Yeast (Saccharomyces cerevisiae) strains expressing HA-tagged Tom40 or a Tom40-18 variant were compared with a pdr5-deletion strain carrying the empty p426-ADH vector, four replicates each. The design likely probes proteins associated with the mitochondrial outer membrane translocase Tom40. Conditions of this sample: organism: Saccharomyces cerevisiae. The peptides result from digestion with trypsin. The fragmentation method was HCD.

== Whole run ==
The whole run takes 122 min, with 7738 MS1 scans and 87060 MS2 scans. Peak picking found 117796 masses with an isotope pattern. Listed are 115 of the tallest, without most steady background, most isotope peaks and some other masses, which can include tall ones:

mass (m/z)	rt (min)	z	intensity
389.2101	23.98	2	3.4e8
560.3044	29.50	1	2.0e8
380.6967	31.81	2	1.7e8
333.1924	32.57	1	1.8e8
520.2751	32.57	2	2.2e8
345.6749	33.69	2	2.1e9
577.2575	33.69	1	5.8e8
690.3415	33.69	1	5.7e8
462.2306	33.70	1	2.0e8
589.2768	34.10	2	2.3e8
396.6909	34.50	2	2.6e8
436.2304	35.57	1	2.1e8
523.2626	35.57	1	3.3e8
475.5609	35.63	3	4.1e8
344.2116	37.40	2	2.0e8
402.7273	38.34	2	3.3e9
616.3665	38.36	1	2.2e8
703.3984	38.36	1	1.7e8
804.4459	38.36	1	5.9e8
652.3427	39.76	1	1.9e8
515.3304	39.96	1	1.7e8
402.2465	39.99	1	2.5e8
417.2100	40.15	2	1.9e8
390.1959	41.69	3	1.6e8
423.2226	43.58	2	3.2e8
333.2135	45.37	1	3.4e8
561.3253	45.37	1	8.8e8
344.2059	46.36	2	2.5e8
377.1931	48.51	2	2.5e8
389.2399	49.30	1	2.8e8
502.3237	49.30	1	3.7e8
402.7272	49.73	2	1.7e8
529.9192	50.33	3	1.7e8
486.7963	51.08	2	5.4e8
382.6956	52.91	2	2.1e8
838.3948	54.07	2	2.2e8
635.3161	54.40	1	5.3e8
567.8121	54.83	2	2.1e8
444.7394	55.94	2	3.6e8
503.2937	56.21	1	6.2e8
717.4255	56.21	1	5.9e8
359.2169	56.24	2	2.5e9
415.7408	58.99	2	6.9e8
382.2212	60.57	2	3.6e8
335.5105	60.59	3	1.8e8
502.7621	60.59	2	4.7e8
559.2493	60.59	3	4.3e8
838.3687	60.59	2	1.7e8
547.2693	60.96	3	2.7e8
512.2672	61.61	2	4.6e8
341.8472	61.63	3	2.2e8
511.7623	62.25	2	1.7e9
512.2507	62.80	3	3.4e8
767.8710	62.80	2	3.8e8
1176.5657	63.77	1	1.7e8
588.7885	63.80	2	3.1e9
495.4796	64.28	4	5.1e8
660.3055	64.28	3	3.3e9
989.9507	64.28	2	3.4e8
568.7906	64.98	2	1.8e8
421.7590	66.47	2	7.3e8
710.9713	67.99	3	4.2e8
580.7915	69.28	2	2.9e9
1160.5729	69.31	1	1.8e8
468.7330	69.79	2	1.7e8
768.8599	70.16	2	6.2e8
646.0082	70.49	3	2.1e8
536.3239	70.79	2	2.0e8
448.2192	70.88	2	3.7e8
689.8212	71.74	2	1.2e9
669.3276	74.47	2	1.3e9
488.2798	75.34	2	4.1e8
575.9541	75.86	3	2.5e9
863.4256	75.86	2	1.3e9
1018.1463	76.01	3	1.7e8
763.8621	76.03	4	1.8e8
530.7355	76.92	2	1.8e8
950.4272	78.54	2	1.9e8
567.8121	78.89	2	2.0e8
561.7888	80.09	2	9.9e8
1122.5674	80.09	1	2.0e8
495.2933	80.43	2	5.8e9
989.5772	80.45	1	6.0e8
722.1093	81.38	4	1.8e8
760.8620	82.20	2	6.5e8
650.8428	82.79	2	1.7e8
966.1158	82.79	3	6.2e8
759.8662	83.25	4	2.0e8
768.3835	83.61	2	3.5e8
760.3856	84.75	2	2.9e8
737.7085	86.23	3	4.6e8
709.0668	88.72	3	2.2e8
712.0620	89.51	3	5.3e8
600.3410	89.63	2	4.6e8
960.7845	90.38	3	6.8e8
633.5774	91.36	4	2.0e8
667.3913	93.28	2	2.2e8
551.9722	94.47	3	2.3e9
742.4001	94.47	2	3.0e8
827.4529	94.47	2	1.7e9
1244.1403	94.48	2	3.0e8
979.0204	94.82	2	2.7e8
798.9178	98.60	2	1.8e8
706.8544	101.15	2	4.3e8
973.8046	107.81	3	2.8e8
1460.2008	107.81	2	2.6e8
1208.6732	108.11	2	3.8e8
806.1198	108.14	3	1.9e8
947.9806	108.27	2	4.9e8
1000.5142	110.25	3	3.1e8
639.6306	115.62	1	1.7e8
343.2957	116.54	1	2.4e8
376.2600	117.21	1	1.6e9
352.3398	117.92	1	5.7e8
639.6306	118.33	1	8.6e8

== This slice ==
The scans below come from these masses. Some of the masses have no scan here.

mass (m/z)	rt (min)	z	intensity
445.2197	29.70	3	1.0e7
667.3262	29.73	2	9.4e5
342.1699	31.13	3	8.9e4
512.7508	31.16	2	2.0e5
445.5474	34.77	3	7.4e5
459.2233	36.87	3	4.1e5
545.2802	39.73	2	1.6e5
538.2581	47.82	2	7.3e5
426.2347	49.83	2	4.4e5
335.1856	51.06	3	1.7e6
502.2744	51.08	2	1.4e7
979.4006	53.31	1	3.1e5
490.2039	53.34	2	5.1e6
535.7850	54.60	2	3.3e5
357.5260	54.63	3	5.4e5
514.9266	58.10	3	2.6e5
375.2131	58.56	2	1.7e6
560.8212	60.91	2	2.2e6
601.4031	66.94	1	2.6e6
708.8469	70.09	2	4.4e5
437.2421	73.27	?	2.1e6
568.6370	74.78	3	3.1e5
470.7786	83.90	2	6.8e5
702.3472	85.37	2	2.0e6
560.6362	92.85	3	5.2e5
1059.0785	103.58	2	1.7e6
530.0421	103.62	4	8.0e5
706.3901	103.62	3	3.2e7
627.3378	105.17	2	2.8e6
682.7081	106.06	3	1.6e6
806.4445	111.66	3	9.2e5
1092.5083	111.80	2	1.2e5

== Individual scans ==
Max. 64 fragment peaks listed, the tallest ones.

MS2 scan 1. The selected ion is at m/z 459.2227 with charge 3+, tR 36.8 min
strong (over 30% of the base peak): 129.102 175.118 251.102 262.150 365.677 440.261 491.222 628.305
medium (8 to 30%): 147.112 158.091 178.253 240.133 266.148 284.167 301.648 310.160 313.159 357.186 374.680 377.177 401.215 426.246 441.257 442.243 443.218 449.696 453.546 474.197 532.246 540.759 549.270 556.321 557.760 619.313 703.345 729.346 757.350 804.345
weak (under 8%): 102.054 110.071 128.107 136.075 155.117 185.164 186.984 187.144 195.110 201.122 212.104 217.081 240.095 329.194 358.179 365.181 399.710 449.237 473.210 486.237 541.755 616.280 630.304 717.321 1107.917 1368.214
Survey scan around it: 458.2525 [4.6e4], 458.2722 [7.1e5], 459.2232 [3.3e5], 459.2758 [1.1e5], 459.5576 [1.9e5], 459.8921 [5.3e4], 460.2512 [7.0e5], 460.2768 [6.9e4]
Interpretation: (+42.01)-RNLSDEKNDSR
Estimated confidence: more likely than not
Fragment ions:
| m/z | ion |
|---|---|
| 102.054 | immonium E |
| 158.091 | y1-NH3+ |
| 175.118 | y1+ |
| 201.122 | int(LS) |
| 262.150 | y2+ |
| 301.648 | y5-NH3++ |
| 310.160 | y5++ |
| 313.159 | b2+ |
| 365.677 | y6-H2O++ |
| 374.680 | y6++ |
| 377.177 | y3+ |
| 426.246 | b3+ |
| 443.218 | b7++ |
| 453.546 | p-NH3+++ |
| 473.210 | y4-H2O+ |
| 474.197 | y4-NH3+ |
| 491.222 | y4+ |
| 532.246 | y9++ |
| 557.760 | b9++ |
| 619.313 | y5+ |
| 628.305 | b5+ |
| 729.346 | a6+ |
| 757.350 | b6+ |

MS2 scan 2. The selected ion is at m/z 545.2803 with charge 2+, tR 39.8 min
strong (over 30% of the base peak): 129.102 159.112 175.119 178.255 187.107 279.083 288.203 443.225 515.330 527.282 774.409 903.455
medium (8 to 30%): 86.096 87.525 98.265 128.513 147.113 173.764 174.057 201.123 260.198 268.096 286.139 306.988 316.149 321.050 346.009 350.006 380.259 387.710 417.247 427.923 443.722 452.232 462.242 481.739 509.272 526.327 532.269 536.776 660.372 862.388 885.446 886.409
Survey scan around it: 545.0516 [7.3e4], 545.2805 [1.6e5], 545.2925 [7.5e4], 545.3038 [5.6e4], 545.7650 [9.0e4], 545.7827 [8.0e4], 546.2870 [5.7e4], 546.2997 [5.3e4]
Interpretation: SVENKDEIR
Estimated confidence: almost certain
Fragment ions:
| m/z | ion |
|---|---|
| 86.096 | immonium L/I |
| 159.112 | a2+ |
| 175.119 | y1+ |
| 187.107 | b2+ |
| 288.203 | y2+ |
| 316.149 | b3+ |
| 387.710 | y6++ |
| 417.247 | y3+ |
| 443.225 | y7-H2O++ |
| 443.722 | y7-NH3++ |
| 452.232 | y7++ |
| 532.269 | y4+ |
| 536.776 | p-NH3++ |
| 660.372 | y5+ |
| 774.409 | y6+ |
| 885.446 | y7-H2O+ |
| 903.455 | y7+ |

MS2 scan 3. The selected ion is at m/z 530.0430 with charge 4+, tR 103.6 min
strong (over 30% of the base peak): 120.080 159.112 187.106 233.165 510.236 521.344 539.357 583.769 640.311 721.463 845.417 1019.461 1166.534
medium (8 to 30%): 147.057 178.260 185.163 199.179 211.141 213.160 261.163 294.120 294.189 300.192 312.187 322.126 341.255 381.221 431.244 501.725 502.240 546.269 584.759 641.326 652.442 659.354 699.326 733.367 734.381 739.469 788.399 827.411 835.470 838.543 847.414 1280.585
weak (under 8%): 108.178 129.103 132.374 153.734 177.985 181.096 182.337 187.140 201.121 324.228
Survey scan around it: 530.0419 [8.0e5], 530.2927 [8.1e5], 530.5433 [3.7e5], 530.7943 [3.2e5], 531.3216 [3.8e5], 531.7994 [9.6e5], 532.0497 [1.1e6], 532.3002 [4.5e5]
Interpretation: KVLPTLSVLFC[+71.0371]GEIDHFK
Estimated confidence: highly likely
Fragment ions:
| m/z | ion |
|---|---|
| 120.080 | immonium F |
| 129.103 | y1-H2O+ |
| 159.112 | int(SV-CO) |
| 185.163 | int(VL-CO) |
| 187.106 | int(SV) |
| 211.141 | b2-NH3+ |
| 213.160 | int(VL) |
| 233.165 | int(LF-CO) |
| 261.163 | int(LF) |
| 300.192 | int(LSV) |
| 322.126 | int(FC[+71.0371]) |
| 324.228 | b3-NH3+ |
| 341.255 | b3+ |
| 431.244 | y3+ |
| 501.725 | y8-NH3++ |
| 510.236 | y8++ |
| 521.344 | b5-H2O+ |
| 539.357 | b5+ |
| 546.269 | y4+ |
| 583.769 | y9++ |
| 640.311 | y10++ |
| 652.442 | b6+ |
| 659.354 | y5+ |
| 721.463 | b7-H2O+ |
| 733.367 | y12++ |
| 739.469 | b7+ |
| 788.399 | y6+ |
| 827.411 | y7-H2O+ |
| 838.543 | b8+ |
| 845.417 | y7+ |
| 1019.461 | y8+ |
| 1166.534 | y9+ |

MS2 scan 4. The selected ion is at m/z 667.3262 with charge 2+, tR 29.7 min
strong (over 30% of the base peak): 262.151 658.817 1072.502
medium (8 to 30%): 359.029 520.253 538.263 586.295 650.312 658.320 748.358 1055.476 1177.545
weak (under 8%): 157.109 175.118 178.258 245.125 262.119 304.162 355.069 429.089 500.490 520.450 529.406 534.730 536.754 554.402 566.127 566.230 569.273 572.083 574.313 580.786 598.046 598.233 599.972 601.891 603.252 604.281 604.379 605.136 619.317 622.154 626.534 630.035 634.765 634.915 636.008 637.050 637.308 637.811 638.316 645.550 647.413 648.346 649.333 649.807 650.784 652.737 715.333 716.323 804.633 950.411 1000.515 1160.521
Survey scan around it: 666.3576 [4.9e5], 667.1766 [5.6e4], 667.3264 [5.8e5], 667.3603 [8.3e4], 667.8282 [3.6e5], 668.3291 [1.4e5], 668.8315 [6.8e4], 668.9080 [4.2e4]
Interpretation: RNLSDEKNDSR
Estimated confidence: almost certain
Fragment ions:
| m/z | ion |
|---|---|
| 157.109 | y1-H2O+ |
| 175.118 | y1+ |
| 245.125 | y2-NH3+ |
| 262.151 | y2+ |
| 536.754 | b9++ |
| 569.273 | b5-NH3+ |
| 586.295 | b5+ |
| 619.317 | y5+ |
| 658.320 | p-H2O++ |
| 658.817 | p-NH3++ |
| 715.333 | b6+ |
| 748.358 | y6+ |
| 950.411 | y8+ |
| 1055.476 | b9-NH3+ |
| 1072.502 | b9+ |
| 1160.521 | y10-NH3+ |
| 1177.545 | y10+ |

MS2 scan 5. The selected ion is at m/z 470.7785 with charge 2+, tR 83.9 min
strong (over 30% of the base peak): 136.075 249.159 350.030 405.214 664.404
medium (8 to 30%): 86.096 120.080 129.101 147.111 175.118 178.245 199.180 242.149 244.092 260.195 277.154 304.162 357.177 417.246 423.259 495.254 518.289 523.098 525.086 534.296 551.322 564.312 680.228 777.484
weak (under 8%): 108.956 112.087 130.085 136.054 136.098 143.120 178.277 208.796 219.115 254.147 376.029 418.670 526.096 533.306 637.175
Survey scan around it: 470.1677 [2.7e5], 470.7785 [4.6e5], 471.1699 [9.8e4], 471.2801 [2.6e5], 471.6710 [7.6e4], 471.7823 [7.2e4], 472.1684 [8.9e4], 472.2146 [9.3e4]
Interpretation: YLIQYIK
Estimated confidence: almost certain
Fragment ions:
| m/z | ion |
|---|---|
| 86.096 | immonium L/I |
| 129.101 | y1-H2O+ |
| 130.085 | y1-NH3+ |
| 136.075 | immonium Y |
| 147.111 | y1+ |
| 242.149 | int(IQ) |
| 249.159 | a2+ |
| 260.195 | y2+ |
| 277.154 | b2+ |
| 405.214 | int(IQY) |
| 423.259 | y3+ |
| 518.289 | b4+ |
| 533.306 | y4-H2O+ |
| 534.296 | y4-NH3+ |
| 551.322 | y4+ |
| 664.404 | y5+ |
| 777.484 | y6+ |

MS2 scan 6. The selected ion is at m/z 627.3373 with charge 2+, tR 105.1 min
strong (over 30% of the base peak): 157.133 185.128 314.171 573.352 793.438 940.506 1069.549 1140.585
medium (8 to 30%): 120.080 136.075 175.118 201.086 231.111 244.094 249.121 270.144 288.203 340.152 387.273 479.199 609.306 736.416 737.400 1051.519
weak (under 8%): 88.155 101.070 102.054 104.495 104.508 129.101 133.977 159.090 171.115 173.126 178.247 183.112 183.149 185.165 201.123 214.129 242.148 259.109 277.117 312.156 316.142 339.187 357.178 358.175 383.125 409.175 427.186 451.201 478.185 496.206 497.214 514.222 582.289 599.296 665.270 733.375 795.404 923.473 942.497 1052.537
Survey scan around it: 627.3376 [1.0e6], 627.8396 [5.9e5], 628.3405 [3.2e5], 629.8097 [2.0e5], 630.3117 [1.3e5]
Interpretation: LAEFGYWVLR
Estimated confidence: almost certain
Fragment ions:
| m/z | ion |
|---|---|
| 102.054 | immonium E |
| 120.080 | immonium F |
| 136.075 | immonium Y |
| 157.133 | a2+ |
| 159.090 | immonium W |
| 175.118 | y1+ |
| 185.128 | b2+ |
| 201.086 | int(AE) |
| 249.121 | int(EF-CO) |
| 259.109 | int(EF-H2O) |
| 277.117 | int(EF) |
| 288.203 | y2+ |
| 314.171 | b3+ |
| 387.273 | y3+ |
| 573.352 | y4+ |
| 736.416 | y5+ |
| 793.438 | y6+ |
| 923.473 | y7-NH3+ |
| 940.506 | y7+ |
| 1069.549 | y8+ |
| 1140.585 | y9+ |

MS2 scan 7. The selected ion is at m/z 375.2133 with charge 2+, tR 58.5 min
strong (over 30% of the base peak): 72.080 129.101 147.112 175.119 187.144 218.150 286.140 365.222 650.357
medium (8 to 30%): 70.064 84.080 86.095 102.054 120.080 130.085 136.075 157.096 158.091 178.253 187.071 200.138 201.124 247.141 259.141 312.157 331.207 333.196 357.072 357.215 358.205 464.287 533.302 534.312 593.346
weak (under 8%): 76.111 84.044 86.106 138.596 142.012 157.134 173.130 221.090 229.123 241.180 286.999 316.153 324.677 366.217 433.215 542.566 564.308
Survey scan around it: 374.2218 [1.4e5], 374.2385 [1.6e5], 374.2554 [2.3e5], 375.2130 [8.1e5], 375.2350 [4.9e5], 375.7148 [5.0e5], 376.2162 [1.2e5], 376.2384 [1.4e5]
Interpretation: VGEVFAK
Estimated confidence: almost certain
Fragment ions:
| m/z | ion |
|---|---|
| 72.080 | immonium V |
| 84.044 | immonium E-H2O |
| 84.080 | immonium K-NH3 |
| 102.054 | immonium E |
| 120.080 | immonium F |
| 129.101 | a2+ |
| 130.085 | y1-NH3+ |
| 147.112 | y1+ |
| 157.096 | b2+ |
| 187.071 | int(GE) |
| 200.138 | y2-H2O+ |
| 201.124 | y2-NH3+ |
| 218.150 | y2+ |
| 286.140 | b3+ |
| 365.222 | y3+ |
| 464.287 | y4+ |
| 650.357 | y6+ |

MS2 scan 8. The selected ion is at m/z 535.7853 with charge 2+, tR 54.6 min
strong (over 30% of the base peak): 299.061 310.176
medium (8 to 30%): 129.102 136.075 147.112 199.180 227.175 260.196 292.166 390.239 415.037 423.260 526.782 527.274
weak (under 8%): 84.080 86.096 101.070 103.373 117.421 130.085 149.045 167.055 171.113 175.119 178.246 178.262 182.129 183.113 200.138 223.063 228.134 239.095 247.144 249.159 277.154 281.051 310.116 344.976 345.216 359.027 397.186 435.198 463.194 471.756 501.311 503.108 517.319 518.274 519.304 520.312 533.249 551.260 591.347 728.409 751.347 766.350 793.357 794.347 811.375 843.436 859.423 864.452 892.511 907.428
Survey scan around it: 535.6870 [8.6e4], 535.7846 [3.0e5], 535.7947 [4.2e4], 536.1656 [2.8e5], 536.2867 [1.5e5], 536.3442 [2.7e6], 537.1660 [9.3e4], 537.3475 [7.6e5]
Interpretation: QVDHAPYLK
Estimated confidence: almost certain
Fragment ions:
| m/z | ion |
|---|---|
| 84.080 | immonium K-NH3 |
| 86.096 | immonium L/I |
| 101.070 | a1+ |
| 129.102 | y1-H2O+ |
| 130.085 | y1-NH3+ |
| 136.075 | immonium Y |
| 147.112 | y1+ |
| 200.138 | a2+ |
| 228.134 | b2+ |
| 260.196 | y2+ |
| 397.186 | b7-H2O++ |
| 423.260 | y3+ |
| 463.194 | b4-NH3+ |
| 471.756 | y8++ |
| 520.312 | y4+ |
| 526.782 | p-H2O++ |
| 527.274 | p-NH3++ |
| 533.249 | b5-H2O+ |
| 551.260 | b5+ |
| 591.347 | y5+ |
| 728.409 | y6+ |
| 793.357 | b7-H2O+ |
| 794.347 | b7-NH3+ |
| 811.375 | b7+ |
| 843.436 | y7+ |
| 907.428 | b8-NH3+ |

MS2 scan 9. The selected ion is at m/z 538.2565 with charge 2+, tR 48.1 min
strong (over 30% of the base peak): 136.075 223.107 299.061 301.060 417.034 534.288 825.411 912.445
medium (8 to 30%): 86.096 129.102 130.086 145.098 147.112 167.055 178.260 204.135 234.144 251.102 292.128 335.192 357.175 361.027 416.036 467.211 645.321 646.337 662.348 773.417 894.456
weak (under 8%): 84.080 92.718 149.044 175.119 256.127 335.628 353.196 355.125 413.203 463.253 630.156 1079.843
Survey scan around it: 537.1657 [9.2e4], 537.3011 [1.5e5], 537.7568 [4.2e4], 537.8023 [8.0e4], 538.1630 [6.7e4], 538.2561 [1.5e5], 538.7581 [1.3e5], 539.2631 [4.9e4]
Interpretation: YSYQAQTSK
Estimated confidence: almost certain
Fragment ions:
| m/z | ion |
|---|---|
| 84.080 | immonium K-NH3 |
| 129.102 | y1-H2O+ |
| 130.086 | y1-NH3+ |
| 136.075 | immonium Y |
| 147.112 | y1+ |
| 223.107 | a2+ |
| 234.144 | y2+ |
| 251.102 | b2+ |
| 292.128 | int(YQ) |
| 335.192 | y3+ |
| 413.203 | y7++ |
| 463.253 | y4+ |
| 534.288 | y5+ |
| 645.321 | y6-NH3+ |
| 662.348 | y6+ |
| 825.411 | y7+ |
| 912.445 | y8+ |

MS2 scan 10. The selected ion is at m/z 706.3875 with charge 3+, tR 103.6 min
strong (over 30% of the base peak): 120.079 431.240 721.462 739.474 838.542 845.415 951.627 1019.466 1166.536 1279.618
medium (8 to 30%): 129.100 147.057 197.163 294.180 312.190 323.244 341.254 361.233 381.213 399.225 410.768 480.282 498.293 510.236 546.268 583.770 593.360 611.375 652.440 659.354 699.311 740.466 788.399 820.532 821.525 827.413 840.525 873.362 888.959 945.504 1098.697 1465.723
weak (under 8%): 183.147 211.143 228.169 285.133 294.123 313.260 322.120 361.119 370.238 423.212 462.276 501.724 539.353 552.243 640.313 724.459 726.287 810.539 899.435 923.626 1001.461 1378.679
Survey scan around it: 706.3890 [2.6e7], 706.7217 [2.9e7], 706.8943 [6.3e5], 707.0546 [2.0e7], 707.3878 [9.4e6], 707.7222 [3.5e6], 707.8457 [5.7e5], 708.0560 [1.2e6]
The same neutral mass as scan 3, in a different charge state and at about the same time. The peaks in common include that scan's y5+, y6+, y7+, y8+, y8++, y9+, y9++ and y10++.
Interpretation: KVLPTLSVLFC[+71.0371]GEIDHFK
Estimated confidence: highly likely
Fragment ions:
| m/z | ion |
|---|---|
| 120.079 | immonium F |
| 211.143 | b2-NH3+ |
| 228.169 | b2+ |
| 285.133 | int(HF) |
| 294.180 | y2+ |
| 312.190 | int(LPT) |
| 313.260 | a3+ |
| 322.120 | int(FC[+71.0371]) |
| 323.244 | b3-H2O+ |
| 341.254 | b3+ |
| 361.119 | int(C[+71.0371]GE) |
| 361.233 | b7-H2O++ |
| 370.238 | b7++ |
| 399.225 | int(PTLS) |
| 410.768 | b8-H2O++ |
| 423.212 | y7++ |
| 431.240 | y3+ |
| 498.293 | int(PTLSV) |
| 501.724 | y8-NH3++ |
| 510.236 | y8++ |
| 539.353 | b5+ |
| 546.268 | y4+ |
| 583.770 | y9++ |
| 611.375 | int(PTLSVL) |
| 640.313 | y10++ |
| 652.440 | b6+ |
| 659.354 | y5+ |
| 721.462 | b7-H2O+ |
| 739.474 | b7+ |
| 788.399 | y6+ |
| 820.532 | b8-H2O+ |
| 821.525 | b8-NH3+ |
| 827.413 | y7-H2O+ |
| 838.542 | b8+ |
| 845.415 | y7+ |
| 888.959 | y15++ |
| 923.626 | a9+ |
| 945.504 | y16++ |
| 951.627 | b9+ |
| 1001.461 | y8-H2O+ |
| 1019.466 | y8+ |
| 1098.697 | b10+ |
| 1166.536 | y9+ |
| 1279.618 | y10+ |
| 1378.679 | y11+ |
| 1465.723 | y12+ |

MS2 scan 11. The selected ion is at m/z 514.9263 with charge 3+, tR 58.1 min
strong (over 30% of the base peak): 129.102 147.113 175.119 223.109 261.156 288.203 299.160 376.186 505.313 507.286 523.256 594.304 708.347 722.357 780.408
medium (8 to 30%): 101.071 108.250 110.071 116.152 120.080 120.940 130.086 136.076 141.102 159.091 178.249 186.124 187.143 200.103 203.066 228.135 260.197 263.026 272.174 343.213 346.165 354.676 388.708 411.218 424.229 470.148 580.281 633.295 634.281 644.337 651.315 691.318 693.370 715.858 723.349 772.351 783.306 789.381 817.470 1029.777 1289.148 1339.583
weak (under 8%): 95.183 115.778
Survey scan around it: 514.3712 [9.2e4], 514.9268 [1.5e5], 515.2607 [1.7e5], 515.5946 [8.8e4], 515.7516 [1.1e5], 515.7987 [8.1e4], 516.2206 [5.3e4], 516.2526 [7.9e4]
Interpretation: LSHNQQLAQFN(+0.98)NK
Estimated confidence: highly likely
Runners-up: LSHNQQLAQFNN(+0.98)K - less likely
Fragment ions (first sequence):
| m/z | ion |
|---|---|
| 101.071 | immonium Q |
| 110.071 | immonium H |
| 120.080 | immonium F |
| 129.102 | y1-H2O+ |
| 130.086 | y1-NH3+ |
| 147.113 | y1+ |
| 261.156 | y2+ |
| 346.165 | b6-NH3++ |
| 354.676 | b6++ |
| 376.186 | y3+ |
| 411.218 | b7++ |
| 523.256 | y4+ |
| 580.281 | b5+ |
| 633.295 | b11-NH3++ |
| 634.281 | y5-NH3+ |
| 651.315 | y5+ |
| 691.318 | b6-NH3+ |
| 708.347 | b6+ |
| 722.357 | y6+ |

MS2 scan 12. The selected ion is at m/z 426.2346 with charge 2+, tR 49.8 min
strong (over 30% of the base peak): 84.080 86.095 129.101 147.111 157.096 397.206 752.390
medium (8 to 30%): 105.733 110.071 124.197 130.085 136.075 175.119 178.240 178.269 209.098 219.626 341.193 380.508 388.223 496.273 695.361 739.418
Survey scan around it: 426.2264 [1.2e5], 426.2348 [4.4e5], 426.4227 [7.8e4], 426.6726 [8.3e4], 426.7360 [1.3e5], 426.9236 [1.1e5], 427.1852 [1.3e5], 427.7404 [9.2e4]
Interpretation: VGAQVSYK
Estimated confidence: almost certain
Fragment ions:
| m/z | ion |
|---|---|
| 84.080 | immonium K-NH3 |
| 129.101 | a2+ |
| 130.085 | y1-NH3+ |
| 136.075 | immonium Y |
| 147.111 | y1+ |
| 157.096 | b2+ |
| 397.206 | y3+ |
| 496.273 | y4+ |
| 695.361 | y6+ |
| 752.390 | y7+ |

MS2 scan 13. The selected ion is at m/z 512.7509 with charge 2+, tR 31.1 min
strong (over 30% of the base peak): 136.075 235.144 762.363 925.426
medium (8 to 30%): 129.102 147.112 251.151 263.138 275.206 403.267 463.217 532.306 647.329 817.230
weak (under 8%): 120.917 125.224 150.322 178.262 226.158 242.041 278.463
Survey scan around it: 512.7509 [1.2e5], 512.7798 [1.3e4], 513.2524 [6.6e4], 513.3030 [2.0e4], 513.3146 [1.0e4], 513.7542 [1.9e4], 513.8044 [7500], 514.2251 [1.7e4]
Interpretation: EAYEEQKK
Estimated confidence: highly likely
Fragment ions:
| m/z | ion |
|---|---|
| 129.102 | y1-H2O+ |
| 136.075 | immonium Y |
| 147.112 | y1+ |
| 275.206 | y2+ |
| 403.267 | y3+ |
| 532.306 | y4+ |

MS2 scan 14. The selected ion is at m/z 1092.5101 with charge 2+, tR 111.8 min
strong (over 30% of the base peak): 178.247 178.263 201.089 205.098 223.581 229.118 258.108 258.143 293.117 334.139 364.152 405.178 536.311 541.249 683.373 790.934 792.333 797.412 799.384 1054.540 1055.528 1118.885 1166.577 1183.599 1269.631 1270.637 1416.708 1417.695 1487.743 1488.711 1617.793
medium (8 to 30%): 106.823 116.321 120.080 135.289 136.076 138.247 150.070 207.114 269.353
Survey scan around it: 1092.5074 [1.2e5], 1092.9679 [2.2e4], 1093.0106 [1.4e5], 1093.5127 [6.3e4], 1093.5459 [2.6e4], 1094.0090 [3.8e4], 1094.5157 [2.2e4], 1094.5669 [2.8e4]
Interpretation: FGEAYEAFSQAWNFFELK
Estimated confidence: almost certain
Fragment ions:
| m/z | ion |
|---|---|
| 120.080 | immonium F |
| 136.076 | immonium Y |
| 205.098 | b2+ |
| 258.108 | int(GEA) |
| 334.139 | b3+ |
| 364.152 | int(EAY) |
| 405.178 | b4+ |
| 536.311 | y4+ |
| 683.373 | y5+ |
| 797.412 | y6+ |
| 1054.540 | y8+ |
| 1269.631 | y10+ |
| 1270.637 | y10+ isotope |
| 1416.708 | y11+ |
| 1487.743 | y12+ |

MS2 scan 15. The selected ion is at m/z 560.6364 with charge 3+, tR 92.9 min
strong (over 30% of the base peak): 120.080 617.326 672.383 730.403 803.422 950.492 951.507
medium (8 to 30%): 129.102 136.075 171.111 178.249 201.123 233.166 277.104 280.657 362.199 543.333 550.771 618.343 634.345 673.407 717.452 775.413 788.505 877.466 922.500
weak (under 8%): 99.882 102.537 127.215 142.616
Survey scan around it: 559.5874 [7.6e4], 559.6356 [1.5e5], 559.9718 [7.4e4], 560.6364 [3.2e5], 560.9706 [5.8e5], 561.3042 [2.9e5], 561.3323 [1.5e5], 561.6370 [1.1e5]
Interpretation: RPIASFMFLGPTGTGK
Estimated confidence: highly likely
Fragment ions:
| m/z | ion |
|---|---|
| 120.080 | immonium F |
| 129.102 | y1-H2O+ |
| 171.111 | int(LG) |
| 280.657 | y6++ |
| 362.199 | y4+ |
| 617.326 | y7+ |
| 672.383 | b6+ |
| 730.403 | y8+ |
| 803.422 | b7+ |
| 877.466 | y9+ |
| 922.500 | a8+ |
| 950.492 | b8+ |

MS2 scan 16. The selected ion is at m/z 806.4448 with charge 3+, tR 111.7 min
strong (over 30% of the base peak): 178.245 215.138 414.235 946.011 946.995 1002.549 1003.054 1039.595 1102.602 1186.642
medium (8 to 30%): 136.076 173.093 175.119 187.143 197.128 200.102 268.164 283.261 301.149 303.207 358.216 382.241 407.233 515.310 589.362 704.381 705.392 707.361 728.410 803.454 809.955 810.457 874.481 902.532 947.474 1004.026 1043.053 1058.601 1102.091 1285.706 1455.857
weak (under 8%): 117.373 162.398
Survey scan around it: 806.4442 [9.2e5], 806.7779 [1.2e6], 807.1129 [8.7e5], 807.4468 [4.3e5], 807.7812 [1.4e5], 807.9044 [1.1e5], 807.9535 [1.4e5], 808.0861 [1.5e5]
Interpretation: ITAQIGSGAYGLVFHVVDILTSR
Estimated confidence: almost certain
Fragment ions:
| m/z | ion |
|---|---|
| 136.076 | immonium Y |
| 173.093 | int(TA) |
| 175.119 | y1+ |
| 187.143 | a2+ |
| 197.128 | b2-H2O+ |
| 200.102 | int(AQ) |
| 215.138 | b2+ |
| 268.164 | b3-H2O+ |
| 301.149 | int(TAQ) |
| 414.235 | b4+ |
| 589.362 | y5+ |
| 704.381 | y6+ |
| 728.410 | y13++ |
| 803.454 | y7+ |
| 809.955 | y14++ |
| 810.457 | y14++ isotope |
| 902.532 | y8+ |
| 946.011 | y18++ |
| 1002.549 | y19++ |
| 1003.054 | y19++ isotope |
| 1039.595 | y9+ |
| 1102.091 | y21++ |
| 1102.602 | y21++ isotope |
| 1186.642 | y10+ |
| 1285.706 | y11+ |
| 1455.857 | y13+ |

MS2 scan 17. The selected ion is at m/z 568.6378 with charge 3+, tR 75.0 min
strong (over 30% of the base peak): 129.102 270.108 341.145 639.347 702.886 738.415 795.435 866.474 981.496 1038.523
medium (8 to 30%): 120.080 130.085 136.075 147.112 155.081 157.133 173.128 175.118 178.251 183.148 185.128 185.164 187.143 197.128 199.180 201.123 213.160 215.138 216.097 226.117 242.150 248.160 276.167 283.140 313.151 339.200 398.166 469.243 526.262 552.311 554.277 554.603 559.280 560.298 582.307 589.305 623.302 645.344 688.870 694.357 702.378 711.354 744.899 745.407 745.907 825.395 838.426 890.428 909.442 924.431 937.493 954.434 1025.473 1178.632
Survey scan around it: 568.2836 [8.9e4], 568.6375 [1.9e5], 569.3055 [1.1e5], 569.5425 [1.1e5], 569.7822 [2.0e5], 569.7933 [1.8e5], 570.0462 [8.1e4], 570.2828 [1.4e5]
Interpretation: DGKPQIQVEFKGETK
Estimated confidence: almost certain
Fragment ions:
| m/z | ion |
|---|---|
| 120.080 | immonium F |
| 129.102 | y1-H2O+ |
| 130.085 | y1-NH3+ |
| 147.112 | y1+ |
| 248.160 | y2+ |
| 283.140 | b3-H2O+ |
| 339.200 | int(PQI) |
| 526.262 | b5+ |
| 639.347 | b6+ |
| 645.344 | y11-NH3++ |
| 702.378 | y12++ |
| 702.886 | y12++ isotope |
| 838.426 | y7+ |
| 866.474 | b8+ |
| 937.493 | y8+ |
| 1178.632 | y10+ |

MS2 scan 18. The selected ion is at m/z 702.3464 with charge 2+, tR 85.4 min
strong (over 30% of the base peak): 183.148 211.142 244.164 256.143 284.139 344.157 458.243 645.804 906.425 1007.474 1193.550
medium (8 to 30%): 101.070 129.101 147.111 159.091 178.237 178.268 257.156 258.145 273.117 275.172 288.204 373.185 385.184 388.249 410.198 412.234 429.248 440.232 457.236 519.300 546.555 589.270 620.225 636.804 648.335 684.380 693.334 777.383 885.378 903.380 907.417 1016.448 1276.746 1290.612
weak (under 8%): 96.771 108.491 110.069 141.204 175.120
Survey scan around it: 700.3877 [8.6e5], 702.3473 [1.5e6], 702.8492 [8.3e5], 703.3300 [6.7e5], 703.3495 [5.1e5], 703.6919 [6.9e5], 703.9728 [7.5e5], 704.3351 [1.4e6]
Interpretation: LPWTEEEMIQK
Estimated confidence: almost certain
Fragment ions:
| m/z | ion |
|---|---|
| 101.070 | immonium Q |
| 129.101 | y1-H2O+ |
| 147.111 | y1+ |
| 159.091 | immonium W |
| 183.148 | a2+ |
| 211.142 | b2+ |
| 256.143 | int(PW-CO) |
| 258.145 | y2-NH3+ |
| 275.172 | y2+ |
| 284.139 | int(PW) |
| 388.249 | y3+ |
| 519.300 | y4+ |
| 636.804 | y10-H2O++ |
| 645.804 | y10++ |
| 648.335 | y5+ |
| 693.334 | p-H2O++ |
| 777.383 | y6+ |
| 906.425 | y7+ |
| 1007.474 | y8+ |
| 1016.448 | b8+ |
| 1193.550 | y9+ |
| 1290.612 | y10+ |

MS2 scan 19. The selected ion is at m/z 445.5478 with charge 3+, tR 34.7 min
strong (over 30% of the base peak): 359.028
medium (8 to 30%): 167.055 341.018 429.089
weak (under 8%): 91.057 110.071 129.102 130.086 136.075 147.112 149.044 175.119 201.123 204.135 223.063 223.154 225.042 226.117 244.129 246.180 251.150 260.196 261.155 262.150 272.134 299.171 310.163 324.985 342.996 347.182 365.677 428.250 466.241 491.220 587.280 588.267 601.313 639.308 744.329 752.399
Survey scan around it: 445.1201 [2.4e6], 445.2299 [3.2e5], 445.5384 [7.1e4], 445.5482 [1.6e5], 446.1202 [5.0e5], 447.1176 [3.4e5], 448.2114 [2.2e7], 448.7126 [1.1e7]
Compared with scan 4, this peptide measures about 0.98 Da heavier. Recurring here: that scan's y1+ and y2+. Shifted by that mass: that scan's b5+ to 587.280.
Interpretation: RN(+0.98)LSDEKNDSR
Estimated confidence: highly likely
Fragment ions:
| m/z | ion |
|---|---|
| 175.119 | y1+ |
| 262.150 | y2+ |
| 272.134 | b2+ |
| 310.163 | y5++ |
| 365.677 | y6-H2O++ |
| 491.220 | y4+ |
| 587.280 | b5+ |

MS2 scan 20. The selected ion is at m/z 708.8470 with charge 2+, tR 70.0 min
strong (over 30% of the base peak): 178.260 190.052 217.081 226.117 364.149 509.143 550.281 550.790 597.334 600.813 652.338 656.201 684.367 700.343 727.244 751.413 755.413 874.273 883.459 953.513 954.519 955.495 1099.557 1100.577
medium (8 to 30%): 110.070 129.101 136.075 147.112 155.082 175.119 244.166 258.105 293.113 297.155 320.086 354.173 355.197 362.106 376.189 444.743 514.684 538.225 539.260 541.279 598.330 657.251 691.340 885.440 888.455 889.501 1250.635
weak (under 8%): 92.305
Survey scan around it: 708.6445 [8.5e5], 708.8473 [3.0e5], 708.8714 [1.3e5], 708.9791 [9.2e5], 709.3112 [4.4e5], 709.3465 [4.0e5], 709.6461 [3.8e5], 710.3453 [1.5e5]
Interpretation: SETPNHVLYSNR
Estimated confidence: almost certain
Fragment ions:
| m/z | ion |
|---|---|
| 110.070 | immonium H |
| 136.075 | immonium Y |
| 175.119 | y1+ |
| 217.081 | b2+ |
| 376.189 | y3+ |
| 444.743 | y7++ |
| 539.260 | y4+ |
| 541.279 | y9-H2O++ |
| 550.281 | y9++ |
| 600.813 | y10++ |
| 652.338 | y5+ |
| 700.343 | p-NH3++ |
| 751.413 | y6+ |
| 888.455 | y7+ |
| 1099.557 | y9+ |

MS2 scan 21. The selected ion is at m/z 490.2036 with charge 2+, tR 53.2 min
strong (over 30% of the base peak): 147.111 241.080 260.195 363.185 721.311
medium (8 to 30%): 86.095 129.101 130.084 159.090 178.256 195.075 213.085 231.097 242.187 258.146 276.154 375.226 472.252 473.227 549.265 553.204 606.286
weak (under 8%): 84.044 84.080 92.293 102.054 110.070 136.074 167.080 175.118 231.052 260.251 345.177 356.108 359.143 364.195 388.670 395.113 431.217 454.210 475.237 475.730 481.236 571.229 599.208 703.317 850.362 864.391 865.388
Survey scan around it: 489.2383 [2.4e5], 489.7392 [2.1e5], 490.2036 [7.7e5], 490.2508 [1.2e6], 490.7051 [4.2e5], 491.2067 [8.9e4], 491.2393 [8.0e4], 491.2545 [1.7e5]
Interpretation: EEDGWSEK
Estimated confidence: almost certain
Fragment ions:
| m/z | ion |
|---|---|
| 84.044 | immonium E-H2O |
| 84.080 | immonium K-NH3 |
| 102.054 | a1+ |
| 129.101 | y1-H2O+ |
| 130.084 | y1-NH3+ |
| 147.111 | y1+ |
| 159.090 | immonium W |
| 231.097 | a2+ |
| 241.080 | b2-H2O+ |
| 258.146 | y2-H2O+ |
| 276.154 | y2+ |
| 345.177 | y3-H2O+ |
| 356.108 | b3-H2O+ |
| 363.185 | y3+ |
| 549.265 | y4+ |
| 599.208 | b5-H2O+ |
| 606.286 | y5+ |
| 721.311 | y6+ |
| 850.362 | y7+ |

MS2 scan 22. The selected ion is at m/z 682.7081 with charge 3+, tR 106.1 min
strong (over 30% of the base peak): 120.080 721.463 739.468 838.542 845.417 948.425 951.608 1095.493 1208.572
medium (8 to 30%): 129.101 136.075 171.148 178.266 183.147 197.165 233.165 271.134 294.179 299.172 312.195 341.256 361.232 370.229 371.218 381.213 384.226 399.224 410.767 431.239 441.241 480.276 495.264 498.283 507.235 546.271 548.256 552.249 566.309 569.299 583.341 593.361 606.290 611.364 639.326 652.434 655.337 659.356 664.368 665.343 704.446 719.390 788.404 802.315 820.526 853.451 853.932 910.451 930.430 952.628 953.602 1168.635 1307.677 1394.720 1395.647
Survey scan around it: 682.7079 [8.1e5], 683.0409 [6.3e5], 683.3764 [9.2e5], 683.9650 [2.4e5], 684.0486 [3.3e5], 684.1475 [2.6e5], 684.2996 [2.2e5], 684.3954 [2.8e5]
Compared with scan 10, this peptide measures about 71.04 Da lighter. The peaks in common include scan 10's b8+, b9+, y2+, y3+, y4+, y5+, y6+ and y7+. Shifted by that mass, divided by the ion's charge: scan 10's y8+ to 948.425, y9+ to 1095.493, y9++ to 548.256, y10+ to 1208.572, y15++ to 853.451.
Interpretation: KVLPTLSVLFCGEIDHFK
Estimated confidence: highly likely
Fragment ions:
| m/z | ion |
|---|---|
| 120.080 | immonium F |
| 129.101 | y1-H2O+ |
| 294.179 | y2+ |
| 312.195 | int(LPT) |
| 341.256 | b3+ |
| 361.232 | b7-H2O++ |
| 399.224 | int(PTLS) |
| 410.767 | b8-H2O++ |
| 431.239 | y3+ |
| 546.271 | y4+ |
| 548.256 | y9++ |
| 652.434 | b6+ |
| 659.356 | y5+ |
| 721.463 | b7-H2O+ |
| 739.468 | b7+ |
| 788.404 | y6+ |
| 820.526 | b8-H2O+ |
| 838.542 | b8+ |
| 845.417 | y7+ |
| 853.451 | y15++ |
| 930.430 | y8-H2O+ |
| 948.425 | y8+ |
| 951.608 | b9+ |
| 1095.493 | y9+ |
| 1208.572 | y10+ |

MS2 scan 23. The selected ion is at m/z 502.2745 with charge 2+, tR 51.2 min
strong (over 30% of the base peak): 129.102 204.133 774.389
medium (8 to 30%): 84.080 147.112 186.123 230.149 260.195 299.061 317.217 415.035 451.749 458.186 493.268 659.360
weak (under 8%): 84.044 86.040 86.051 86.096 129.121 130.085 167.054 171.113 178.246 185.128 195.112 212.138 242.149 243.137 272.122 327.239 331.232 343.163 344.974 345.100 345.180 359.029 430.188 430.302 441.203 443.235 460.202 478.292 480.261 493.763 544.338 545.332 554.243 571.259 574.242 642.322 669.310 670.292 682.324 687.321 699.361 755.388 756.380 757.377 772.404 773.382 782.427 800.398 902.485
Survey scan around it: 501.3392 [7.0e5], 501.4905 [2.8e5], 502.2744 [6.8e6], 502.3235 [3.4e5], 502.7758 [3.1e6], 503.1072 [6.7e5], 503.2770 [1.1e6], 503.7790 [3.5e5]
Interpretation: TQQTDLLGK
Estimated confidence: almost certain
Fragment ions:
| m/z | ion |
|---|---|
| 84.044 | immonium Q-NH3 |
| 84.080 | immonium K-NH3 |
| 86.096 | immonium L/I |
| 129.102 | y1-H2O+ |
| 130.085 | y1-NH3+ |
| 147.112 | y1+ |
| 186.123 | y2-H2O+ |
| 204.133 | y2+ |
| 317.217 | y3+ |
| 430.302 | y4+ |
| 441.203 | b4-H2O+ |
| 443.235 | y8-NH3++ |
| 451.749 | y8++ |
| 493.268 | p-H2O++ |
| 493.763 | p-NH3++ |
| 545.332 | y5+ |
| 574.242 | b5+ |
| 669.310 | b6-H2O+ |
| 670.292 | b6-NH3+ |
| 687.321 | b6+ |
| 902.485 | y8+ |

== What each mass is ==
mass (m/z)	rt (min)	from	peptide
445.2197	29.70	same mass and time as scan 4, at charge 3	RNLSDEKNDSR
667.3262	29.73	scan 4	RNLSDEKNDSR
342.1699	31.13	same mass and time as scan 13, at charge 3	EAYEEQKK
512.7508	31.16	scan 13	EAYEEQKK
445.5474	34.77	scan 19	RN(+0.98)LSDEKNDSR
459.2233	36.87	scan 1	(+42.01)-RNLSDEKNDSR (uncertain)
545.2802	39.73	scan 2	SVENKDEIR
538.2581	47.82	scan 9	YSYQAQTSK
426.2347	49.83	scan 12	VGAQVSYK
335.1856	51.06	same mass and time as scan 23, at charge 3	TQQTDLLGK
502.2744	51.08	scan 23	TQQTDLLGK
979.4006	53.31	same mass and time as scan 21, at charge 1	EEDGWSEK
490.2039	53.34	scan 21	EEDGWSEK
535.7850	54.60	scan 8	QVDHAPYLK
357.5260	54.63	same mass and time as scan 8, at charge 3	QVDHAPYLK
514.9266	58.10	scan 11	LSHNQQLAQFN(+0.98)NK (site uncertain)
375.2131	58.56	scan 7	VGEVFAK
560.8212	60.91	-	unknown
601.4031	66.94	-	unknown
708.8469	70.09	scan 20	SETPNHVLYSNR
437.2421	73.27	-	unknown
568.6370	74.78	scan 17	DGKPQIQVEFKGETK
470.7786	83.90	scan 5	YLIQYIK
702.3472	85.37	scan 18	LPWTEEEMIQK
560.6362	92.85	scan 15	RPIASFMFLGPTGTGK
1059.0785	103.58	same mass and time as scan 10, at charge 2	KVLPTLSVLFC[+71.0371]GEIDHFK
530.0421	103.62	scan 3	KVLPTLSVLFC[+71.0371]GEIDHFK
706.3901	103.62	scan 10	KVLPTLSVLFC[+71.0371]GEIDHFK
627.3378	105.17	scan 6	LAEFGYWVLR
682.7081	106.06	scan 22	KVLPTLSVLFCGEIDHFK
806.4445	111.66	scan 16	ITAQIGSGAYGLVFHVVDILTSR
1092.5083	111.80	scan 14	FGEAYEAFSQAWNFFELK